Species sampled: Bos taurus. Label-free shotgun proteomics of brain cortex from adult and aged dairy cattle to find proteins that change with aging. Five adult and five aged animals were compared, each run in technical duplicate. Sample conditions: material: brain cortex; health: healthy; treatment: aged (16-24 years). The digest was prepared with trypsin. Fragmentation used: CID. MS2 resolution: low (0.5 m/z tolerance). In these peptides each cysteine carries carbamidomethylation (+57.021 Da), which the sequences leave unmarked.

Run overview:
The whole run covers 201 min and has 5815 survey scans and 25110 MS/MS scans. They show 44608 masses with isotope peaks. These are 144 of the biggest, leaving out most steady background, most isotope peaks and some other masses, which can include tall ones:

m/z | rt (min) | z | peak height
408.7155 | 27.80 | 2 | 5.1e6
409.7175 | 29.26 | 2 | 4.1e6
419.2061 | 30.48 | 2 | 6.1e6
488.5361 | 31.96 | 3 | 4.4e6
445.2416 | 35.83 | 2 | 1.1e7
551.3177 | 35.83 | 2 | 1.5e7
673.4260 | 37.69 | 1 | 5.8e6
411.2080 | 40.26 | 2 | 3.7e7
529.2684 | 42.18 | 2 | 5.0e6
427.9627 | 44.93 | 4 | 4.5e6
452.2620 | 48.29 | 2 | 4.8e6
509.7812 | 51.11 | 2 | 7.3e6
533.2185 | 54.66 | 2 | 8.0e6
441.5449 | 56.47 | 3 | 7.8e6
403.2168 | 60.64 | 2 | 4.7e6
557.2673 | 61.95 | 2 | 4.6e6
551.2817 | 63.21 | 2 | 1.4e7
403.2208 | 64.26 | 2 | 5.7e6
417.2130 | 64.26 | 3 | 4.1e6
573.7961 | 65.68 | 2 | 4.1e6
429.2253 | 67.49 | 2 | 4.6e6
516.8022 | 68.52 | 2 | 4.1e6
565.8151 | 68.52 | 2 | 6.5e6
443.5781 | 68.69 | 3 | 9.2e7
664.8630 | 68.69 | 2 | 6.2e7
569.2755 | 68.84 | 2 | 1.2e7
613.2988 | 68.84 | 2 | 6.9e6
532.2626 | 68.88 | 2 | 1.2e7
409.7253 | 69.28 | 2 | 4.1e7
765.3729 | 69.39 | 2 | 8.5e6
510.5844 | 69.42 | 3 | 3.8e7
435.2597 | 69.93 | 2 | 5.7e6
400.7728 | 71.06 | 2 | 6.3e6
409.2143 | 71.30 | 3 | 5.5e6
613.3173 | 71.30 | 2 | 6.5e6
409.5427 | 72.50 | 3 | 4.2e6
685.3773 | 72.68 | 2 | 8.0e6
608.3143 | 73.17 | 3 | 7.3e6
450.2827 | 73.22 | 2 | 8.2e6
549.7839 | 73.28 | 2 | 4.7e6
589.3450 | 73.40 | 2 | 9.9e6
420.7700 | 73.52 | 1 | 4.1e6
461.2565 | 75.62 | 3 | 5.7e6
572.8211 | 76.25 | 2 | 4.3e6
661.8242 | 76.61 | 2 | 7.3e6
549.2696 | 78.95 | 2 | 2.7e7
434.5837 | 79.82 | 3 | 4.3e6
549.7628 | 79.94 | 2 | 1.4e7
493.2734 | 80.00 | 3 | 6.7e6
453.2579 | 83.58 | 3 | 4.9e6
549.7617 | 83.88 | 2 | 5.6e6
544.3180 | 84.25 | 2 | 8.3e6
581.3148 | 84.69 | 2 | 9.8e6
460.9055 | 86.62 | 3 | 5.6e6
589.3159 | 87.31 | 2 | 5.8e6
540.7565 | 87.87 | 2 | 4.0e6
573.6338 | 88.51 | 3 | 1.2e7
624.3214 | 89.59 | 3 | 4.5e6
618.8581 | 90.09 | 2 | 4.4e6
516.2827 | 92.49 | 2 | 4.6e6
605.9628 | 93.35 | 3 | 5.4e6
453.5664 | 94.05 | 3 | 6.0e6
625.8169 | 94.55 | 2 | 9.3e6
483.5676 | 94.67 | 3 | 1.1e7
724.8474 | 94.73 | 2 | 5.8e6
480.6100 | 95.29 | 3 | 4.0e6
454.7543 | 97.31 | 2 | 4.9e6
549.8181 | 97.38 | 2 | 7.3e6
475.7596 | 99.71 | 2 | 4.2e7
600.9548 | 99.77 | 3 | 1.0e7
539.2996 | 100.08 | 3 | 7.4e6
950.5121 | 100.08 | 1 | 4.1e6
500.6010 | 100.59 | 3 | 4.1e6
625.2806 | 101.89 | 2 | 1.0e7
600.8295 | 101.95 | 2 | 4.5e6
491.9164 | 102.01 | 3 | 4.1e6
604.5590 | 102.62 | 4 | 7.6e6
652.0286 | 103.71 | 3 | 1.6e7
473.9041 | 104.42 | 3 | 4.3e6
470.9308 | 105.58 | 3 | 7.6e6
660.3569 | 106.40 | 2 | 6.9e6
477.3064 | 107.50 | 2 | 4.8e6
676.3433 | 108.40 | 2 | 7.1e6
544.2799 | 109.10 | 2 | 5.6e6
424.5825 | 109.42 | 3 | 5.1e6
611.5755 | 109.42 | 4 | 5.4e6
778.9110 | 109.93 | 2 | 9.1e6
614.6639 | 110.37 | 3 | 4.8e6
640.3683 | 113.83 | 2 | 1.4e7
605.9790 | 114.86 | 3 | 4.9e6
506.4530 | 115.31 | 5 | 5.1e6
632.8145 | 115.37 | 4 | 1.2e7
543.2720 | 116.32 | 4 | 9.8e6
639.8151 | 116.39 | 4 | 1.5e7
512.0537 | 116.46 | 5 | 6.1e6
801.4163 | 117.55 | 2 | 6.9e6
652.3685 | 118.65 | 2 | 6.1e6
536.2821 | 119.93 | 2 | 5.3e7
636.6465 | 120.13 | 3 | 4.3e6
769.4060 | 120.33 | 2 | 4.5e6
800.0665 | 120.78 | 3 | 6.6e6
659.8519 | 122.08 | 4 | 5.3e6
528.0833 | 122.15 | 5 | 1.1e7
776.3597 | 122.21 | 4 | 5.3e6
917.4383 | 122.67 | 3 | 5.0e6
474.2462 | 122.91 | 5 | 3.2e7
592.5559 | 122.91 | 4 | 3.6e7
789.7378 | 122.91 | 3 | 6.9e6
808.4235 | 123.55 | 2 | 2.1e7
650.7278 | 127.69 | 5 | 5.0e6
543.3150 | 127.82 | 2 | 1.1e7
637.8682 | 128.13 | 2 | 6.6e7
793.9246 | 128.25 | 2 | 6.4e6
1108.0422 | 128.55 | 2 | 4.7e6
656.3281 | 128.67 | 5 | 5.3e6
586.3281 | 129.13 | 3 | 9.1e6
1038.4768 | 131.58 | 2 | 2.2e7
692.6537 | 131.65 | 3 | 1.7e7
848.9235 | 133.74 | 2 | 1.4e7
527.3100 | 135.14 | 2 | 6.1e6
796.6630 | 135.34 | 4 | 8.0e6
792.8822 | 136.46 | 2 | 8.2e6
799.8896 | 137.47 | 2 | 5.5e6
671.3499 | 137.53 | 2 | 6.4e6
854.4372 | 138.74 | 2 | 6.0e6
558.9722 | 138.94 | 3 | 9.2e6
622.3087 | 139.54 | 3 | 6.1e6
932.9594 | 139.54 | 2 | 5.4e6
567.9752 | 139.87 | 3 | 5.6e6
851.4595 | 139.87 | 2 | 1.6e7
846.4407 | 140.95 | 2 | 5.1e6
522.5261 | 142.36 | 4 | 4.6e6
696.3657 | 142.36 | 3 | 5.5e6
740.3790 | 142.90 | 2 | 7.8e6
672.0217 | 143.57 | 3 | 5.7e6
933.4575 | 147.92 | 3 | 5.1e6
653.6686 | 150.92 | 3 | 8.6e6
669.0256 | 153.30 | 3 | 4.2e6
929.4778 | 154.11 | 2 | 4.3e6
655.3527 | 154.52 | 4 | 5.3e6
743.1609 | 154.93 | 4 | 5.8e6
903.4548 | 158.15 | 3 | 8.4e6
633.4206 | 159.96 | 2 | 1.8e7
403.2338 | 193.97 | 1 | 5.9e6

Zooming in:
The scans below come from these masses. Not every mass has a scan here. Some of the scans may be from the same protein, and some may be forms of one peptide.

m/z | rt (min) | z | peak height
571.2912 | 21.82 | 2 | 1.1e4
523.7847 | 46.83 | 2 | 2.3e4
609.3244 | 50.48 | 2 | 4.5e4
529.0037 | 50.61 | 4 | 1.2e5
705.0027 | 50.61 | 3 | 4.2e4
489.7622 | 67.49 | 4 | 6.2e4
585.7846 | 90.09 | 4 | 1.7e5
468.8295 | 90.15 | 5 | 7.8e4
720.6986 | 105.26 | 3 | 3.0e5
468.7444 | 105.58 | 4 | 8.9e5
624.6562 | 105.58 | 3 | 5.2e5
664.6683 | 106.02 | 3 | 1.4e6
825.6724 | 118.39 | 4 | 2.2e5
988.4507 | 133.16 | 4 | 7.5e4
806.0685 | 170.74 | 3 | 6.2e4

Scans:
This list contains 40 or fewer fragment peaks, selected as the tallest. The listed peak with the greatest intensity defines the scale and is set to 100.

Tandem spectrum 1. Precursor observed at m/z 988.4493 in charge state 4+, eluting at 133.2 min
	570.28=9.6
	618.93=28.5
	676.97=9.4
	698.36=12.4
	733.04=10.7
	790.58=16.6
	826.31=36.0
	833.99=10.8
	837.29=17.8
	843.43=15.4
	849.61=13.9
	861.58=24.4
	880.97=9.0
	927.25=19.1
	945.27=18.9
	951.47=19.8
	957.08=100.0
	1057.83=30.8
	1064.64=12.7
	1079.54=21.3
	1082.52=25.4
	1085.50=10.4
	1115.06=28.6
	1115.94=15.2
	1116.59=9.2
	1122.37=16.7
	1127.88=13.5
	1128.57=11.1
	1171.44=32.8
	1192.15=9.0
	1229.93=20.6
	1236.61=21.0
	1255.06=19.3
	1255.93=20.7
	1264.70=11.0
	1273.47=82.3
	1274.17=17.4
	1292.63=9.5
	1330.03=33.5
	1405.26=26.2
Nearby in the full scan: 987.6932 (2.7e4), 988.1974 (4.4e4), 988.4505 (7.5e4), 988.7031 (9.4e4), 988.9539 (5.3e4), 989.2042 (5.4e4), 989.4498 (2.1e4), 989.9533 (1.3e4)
Peak labels:
y10	1236.61
y10²⁺	618.93
y12²⁺	733.04
y13²⁺	790.58
y18²⁺	1057.83
y21²⁺	1229.93
y22²⁺	1273.47
y22³⁺	849.61
y23²⁺	1330.03
y25³⁺	957.08
y28³⁺	1085.50
b5	570.28
b6	698.36
b9	1082.52
b11	1292.63
y6 or b7	826.31
y15²⁺ or b15²⁺	861.58
y22-H2O²⁺ or a11	1264.70
Peptide matches:
* GSMYMQQQQPLLSTQDFN(+0.98)MAADIDPQNADVYHHR: 30%
* GSMYMQQQQPLLSTQ(+0.98)DFNMAADIDPQNADVYHHR: 25%
* GSMYMQQQQPLLSTQDFNMAADIDPQNADVYHHR as its M+1 isotope: 10%
* GSMYMQQQQPLLSTQDFNMAADIDPQN(+0.98)ADVYHHR: 5%

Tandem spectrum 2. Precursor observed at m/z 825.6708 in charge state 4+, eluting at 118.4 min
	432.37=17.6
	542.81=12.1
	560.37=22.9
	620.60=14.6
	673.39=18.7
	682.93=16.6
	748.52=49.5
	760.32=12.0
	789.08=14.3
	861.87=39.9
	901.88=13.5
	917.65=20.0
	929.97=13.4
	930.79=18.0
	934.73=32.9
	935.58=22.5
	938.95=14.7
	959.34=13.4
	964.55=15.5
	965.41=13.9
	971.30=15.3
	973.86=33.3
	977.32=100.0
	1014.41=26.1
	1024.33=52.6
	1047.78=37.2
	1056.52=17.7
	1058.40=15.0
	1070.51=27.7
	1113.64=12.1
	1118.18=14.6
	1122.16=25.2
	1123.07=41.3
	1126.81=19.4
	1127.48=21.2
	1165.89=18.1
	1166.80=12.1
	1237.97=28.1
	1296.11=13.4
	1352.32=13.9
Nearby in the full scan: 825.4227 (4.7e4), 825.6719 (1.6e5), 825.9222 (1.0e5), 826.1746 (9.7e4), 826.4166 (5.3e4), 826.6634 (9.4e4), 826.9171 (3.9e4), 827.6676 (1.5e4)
Peak labels:
y3	432.37
y4	560.37
y5	673.39
y7	934.73
y8	1047.78
y15²⁺	861.87
y16²⁺	930.79
y17²⁺	973.86
y18²⁺	1024.33
y20²⁺	1123.07
y24²⁺	1296.11
y25²⁺	1352.32
y25³⁺	901.88
y27³⁺	977.32
b10	1056.52
b21²⁺	1070.51
b22²⁺	1127.48
y7-NH3	917.65
y20-H2O²⁺	1113.64
b22-H2O²⁺	1118.18
y7 13C	935.58
Peptide matches:
* KIEPELDGSSPVTSHDSSTN(+0.98)GLINFIKQER: 40%
* KIEPELDGSSPVTSHDSSTNGLINFIKQER as its M+1 isotope: 20%

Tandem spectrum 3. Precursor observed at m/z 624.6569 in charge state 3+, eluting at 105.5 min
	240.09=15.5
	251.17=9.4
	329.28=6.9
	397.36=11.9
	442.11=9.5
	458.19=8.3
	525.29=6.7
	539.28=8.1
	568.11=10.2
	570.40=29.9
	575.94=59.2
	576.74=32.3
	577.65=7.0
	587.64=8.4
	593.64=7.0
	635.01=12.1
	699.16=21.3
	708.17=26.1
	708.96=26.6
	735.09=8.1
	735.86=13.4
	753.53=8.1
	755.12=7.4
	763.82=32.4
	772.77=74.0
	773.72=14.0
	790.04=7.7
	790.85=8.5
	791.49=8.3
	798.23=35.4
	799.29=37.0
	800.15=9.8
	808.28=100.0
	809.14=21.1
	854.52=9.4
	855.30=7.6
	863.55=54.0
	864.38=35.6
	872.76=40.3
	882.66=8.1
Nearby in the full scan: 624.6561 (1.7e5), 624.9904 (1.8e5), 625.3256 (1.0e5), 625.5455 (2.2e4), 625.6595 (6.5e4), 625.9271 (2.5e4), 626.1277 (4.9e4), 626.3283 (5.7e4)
Peak labels:
y3	397.36
y4	525.29
y6	753.53
y7	882.66
y12²⁺	708.17
y13²⁺	772.77
y14²⁺	808.28
y14³⁺	539.28
b3	329.28
b4	458.19
b15²⁺	863.55
b2-H2O	240.09
b15-H2O²⁺	854.52
Peptide matches:
* (+42.01)-SQAEFDKAAEEVKHLK: 99%

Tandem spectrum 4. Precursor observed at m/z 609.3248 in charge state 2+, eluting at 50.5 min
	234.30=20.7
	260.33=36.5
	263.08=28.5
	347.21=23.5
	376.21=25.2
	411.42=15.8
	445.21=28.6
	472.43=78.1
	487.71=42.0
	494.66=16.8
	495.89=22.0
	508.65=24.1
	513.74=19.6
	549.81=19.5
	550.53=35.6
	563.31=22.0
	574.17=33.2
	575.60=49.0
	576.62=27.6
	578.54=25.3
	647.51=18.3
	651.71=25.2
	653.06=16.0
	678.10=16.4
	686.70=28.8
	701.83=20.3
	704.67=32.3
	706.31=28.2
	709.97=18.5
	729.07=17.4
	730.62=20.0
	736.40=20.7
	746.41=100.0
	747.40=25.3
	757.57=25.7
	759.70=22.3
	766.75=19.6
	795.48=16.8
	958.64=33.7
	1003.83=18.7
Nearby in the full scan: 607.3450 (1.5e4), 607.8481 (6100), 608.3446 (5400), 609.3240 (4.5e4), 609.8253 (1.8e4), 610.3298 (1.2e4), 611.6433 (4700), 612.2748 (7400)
Peak labels:
y4	472.43
y7²⁺	411.42
y8	958.64
b2	260.33
b5	647.51
b6	746.41
b6 13C	747.40
Peptide matches:
* MKHHLVGHMK: 55%

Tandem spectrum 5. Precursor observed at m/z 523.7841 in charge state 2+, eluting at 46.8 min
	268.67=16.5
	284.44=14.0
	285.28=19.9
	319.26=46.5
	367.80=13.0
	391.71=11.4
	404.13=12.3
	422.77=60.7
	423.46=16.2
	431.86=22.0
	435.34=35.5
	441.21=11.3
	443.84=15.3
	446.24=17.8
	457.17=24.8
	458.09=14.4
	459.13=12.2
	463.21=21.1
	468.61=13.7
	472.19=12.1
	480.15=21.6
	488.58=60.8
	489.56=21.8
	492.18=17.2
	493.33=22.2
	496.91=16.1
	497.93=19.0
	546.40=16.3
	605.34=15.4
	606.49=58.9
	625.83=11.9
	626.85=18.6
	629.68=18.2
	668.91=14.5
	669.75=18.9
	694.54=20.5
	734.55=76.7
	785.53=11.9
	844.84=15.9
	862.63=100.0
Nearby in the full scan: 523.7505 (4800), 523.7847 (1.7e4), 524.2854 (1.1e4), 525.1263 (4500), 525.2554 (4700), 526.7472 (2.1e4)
Peak labels:
y3	319.26
y6	606.49
y7	734.55
y7²⁺	367.80
y9	862.63
y9²⁺	431.86
y10²⁺	488.58
b9	785.53
a4	285.28
Peptide matches:
* ALGAQTSVGSR: 99%

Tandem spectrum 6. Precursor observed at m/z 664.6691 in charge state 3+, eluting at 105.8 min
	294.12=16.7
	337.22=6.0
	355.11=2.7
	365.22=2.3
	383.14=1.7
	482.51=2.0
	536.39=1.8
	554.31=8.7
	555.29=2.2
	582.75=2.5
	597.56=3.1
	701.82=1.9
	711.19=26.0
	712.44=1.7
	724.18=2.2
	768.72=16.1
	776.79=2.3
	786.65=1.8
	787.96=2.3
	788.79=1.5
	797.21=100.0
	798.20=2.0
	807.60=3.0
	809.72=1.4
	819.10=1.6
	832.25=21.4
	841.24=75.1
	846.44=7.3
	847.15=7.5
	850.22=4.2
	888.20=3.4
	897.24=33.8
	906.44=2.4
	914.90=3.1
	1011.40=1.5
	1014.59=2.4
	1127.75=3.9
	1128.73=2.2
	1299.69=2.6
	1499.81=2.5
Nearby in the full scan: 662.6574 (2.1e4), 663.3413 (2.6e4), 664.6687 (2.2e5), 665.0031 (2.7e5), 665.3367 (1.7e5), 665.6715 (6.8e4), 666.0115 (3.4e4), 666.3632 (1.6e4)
Peak labels:
y2	294.12
y7	807.60
y8²⁺	482.51
y10²⁺	597.56
y12²⁺	711.19
y13²⁺	768.72
y14²⁺	797.21
y15²⁺	846.44
y16²⁺	897.24
b16²⁺	850.22
y14-H2O²⁺	787.96
b6-H2O	554.31
b16-H2O²⁺	841.24
Peptide matches:
* QATVGDINTERPGMLDFK: 99%

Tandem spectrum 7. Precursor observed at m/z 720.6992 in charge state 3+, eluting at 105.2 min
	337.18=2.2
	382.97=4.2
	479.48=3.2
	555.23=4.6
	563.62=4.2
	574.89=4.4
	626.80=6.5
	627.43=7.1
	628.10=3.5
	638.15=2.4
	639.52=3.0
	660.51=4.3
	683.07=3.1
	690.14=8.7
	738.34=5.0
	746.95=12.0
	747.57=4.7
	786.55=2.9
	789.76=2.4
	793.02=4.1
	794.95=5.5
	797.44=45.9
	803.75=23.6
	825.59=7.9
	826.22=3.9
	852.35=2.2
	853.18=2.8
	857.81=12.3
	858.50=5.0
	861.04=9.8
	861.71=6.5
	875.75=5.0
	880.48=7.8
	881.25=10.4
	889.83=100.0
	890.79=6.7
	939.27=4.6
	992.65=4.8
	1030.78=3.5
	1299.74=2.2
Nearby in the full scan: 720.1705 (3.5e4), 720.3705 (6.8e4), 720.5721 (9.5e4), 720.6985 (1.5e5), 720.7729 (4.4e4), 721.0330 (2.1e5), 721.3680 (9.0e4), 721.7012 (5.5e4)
Peak labels:
y4	479.48
y9	992.65
y10²⁺	574.89
y11²⁺	639.52
y12²⁺	690.14
y13²⁺	746.95
y14²⁺	803.75
y15²⁺	861.04
y16²⁺	889.83
y17²⁺	939.27
b6	555.23
y16-H2O²⁺	880.48
y16-NH3²⁺	881.25
Peptide matches:
* (-17.03)-QATVGDINTERPGMLDFKGK: 99%

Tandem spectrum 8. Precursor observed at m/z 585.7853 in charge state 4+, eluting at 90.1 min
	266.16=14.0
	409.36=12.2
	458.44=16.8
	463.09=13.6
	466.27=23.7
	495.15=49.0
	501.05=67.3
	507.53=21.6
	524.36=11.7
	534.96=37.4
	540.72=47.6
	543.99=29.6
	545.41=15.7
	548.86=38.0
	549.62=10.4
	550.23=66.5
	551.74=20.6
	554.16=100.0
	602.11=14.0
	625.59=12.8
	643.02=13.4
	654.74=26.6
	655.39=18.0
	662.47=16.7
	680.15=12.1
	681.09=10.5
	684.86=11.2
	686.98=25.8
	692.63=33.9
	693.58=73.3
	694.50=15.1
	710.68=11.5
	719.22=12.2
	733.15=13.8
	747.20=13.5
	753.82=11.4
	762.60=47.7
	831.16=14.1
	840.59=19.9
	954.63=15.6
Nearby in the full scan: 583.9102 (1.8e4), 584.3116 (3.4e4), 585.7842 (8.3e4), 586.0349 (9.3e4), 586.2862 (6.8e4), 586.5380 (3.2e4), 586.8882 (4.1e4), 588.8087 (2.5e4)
Peak labels:
y4	466.27
y6	693.58
y7	840.59
y8	954.63
y12²⁺	719.22
y13²⁺	762.60
y14²⁺	831.16
y18³⁺	692.63
b3	266.16
b8²⁺	409.36
b12²⁺	625.59
b14³⁺	501.05
b15³⁺	550.23
b7-H2O	662.47
y6 13C	694.50
Peptide matches:
* AGHLTSIHSSEEHNFINSFGR: 99%

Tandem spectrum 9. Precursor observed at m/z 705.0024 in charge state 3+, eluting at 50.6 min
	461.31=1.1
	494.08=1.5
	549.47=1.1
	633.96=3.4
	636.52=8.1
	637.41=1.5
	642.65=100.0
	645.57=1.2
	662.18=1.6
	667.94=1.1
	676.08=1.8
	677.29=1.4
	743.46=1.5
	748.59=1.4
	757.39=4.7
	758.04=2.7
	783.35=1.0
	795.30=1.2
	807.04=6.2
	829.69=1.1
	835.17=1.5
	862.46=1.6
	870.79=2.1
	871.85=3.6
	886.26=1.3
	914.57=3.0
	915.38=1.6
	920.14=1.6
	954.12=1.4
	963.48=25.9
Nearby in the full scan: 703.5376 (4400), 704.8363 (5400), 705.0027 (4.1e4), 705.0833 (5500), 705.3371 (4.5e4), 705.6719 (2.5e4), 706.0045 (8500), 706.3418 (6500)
Peak labels:
y14²⁺	757.39
y15²⁺	807.04
y16²⁺	870.79
y17²⁺	914.57
y18³⁺	642.65
y18-H2O³⁺	636.52
Peptide matches:
* STPSQVTPAEEKDGHSPMSK: 90%

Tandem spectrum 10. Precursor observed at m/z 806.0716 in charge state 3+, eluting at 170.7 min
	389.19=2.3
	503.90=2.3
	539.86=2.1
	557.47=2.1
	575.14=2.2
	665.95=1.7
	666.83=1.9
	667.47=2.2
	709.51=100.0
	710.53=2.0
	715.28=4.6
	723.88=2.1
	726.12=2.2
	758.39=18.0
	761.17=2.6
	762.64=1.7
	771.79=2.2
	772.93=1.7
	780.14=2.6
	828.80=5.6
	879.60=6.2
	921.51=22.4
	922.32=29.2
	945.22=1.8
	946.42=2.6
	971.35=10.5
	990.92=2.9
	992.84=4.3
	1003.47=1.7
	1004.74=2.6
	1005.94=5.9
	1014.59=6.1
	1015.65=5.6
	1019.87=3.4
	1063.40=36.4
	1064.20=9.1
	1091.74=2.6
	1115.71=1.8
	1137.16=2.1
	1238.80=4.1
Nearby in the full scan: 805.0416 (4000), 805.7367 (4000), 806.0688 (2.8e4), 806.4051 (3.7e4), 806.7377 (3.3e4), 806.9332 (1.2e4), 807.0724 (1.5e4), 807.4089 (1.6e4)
Peak labels:
y14²⁺	921.51
y15²⁺	971.35
y16²⁺	1014.59
y17²⁺	1063.40
y17³⁺	709.51
y18³⁺	758.39
b4	389.19
b6	575.14
b7	761.17
Peptide matches:
* GSFPSVWNPITYLDHNNLWR: 90%

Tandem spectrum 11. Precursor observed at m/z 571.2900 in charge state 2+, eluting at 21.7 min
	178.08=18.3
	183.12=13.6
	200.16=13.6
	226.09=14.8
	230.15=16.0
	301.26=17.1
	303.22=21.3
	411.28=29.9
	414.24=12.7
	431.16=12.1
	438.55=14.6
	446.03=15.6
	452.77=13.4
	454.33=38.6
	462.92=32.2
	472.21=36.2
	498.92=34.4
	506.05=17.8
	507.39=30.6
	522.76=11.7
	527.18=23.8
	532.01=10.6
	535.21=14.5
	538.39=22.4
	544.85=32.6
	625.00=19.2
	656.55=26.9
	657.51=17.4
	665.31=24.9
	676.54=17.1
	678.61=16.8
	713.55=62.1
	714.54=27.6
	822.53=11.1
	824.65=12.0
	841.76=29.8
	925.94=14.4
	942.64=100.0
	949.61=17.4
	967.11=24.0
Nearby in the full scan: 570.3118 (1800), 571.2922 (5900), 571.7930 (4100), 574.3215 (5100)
Peak labels:
y2	303.22
y3	431.16
y5	656.55
y6	713.55
y7	841.76
y8	942.64
y8²⁺	472.21
b2	200.16
b3	301.26
y7-NH3	824.65
b2-NH3	183.12
b4-H2O	411.28
b8-NH3	822.53
b9-H2O	949.61
y6 13C	714.54
Peptide matches:
* AQTQGPQQQR: 99%

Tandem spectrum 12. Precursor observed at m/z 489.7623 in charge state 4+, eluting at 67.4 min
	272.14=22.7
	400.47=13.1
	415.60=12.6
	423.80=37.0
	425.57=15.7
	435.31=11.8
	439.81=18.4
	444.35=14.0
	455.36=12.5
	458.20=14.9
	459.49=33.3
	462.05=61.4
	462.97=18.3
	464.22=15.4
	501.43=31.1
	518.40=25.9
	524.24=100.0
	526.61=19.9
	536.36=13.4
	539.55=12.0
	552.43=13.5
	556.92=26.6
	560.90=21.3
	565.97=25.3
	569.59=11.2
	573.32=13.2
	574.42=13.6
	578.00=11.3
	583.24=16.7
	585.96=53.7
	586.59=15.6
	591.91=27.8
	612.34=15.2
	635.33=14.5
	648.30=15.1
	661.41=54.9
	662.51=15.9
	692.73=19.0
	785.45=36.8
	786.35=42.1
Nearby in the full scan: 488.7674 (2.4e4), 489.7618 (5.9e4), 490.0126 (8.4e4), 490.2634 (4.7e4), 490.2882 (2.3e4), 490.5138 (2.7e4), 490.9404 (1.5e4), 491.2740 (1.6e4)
Peak labels:
y2	272.14
y3	400.47
y4	501.43
y5	661.41
y7²⁺	444.35
y9²⁺	556.92
y10³⁺	423.80
y11²⁺	692.73
y11³⁺	462.05
y12²⁺	785.45
y12³⁺	524.24
y14³⁺	585.96
b5	573.32
b10²⁺	591.91
b11²⁺	648.30
y5 13C	662.51
Peptide matches:
* SNGKWDRPQIICTKPR: 99%

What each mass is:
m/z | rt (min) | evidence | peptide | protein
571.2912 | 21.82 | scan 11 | AQTQGPQQQR | TIMM50
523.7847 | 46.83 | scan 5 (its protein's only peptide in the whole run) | ALGAQTSVGSR | BABAM1 (rests on one peptide)
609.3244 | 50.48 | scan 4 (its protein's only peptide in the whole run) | MKHHLVGHMK (uncertain) | ZBTB43, if the peptide is right (rests on one peptide)
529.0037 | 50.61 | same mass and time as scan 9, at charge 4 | STPSQVTPAEEKDGHSPMSK | MAP1A
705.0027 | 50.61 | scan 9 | STPSQVTPAEEKDGHSPMSK | MAP1A
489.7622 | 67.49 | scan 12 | SNGKWDRPQIICTKPR | NCAN
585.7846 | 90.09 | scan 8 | AGHLTSIHSSEEHNFINSFGR | NCAN
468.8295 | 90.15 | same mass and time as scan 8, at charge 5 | AGHLTSIHSSEEHNFINSFGR | NCAN
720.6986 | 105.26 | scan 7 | (-17.03)-QATVGDINTERPGMLDFKGK | DBI
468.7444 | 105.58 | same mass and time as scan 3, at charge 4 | (+42.01)-SQAEFDKAAEEVKHLK | DBI
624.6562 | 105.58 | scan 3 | (+42.01)-SQAEFDKAAEEVKHLK | DBI
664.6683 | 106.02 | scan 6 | QATVGDINTERPGMLDFK | DBI
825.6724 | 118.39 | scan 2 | KIEPELDGSSPVTSHDSSTN(+0.98)GLINFIKQER (only a guess) | GPI, if the peptide is right
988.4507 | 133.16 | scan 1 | GSMYMQQQQPLLSTQDFN(+0.98)MAADIDPQNADVYHHR (only a guess) | TOMM70, if the peptide is right
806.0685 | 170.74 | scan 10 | GSFPSVWNPITYLDHNNLWR | MAOB

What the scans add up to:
- Scans 3, 6 and 7: 3 peptides of Acyl-CoA-binding protein (DBI, P07107). These scans cover residues 2-17 and 34-53 of its 87 residues.
- Scans 8 and 12: 2 peptides of Neurocan core protein (NCAN, F1N2Y8). These scans cover residues 1146-1166 and 1286-1301 of its 1347 residues.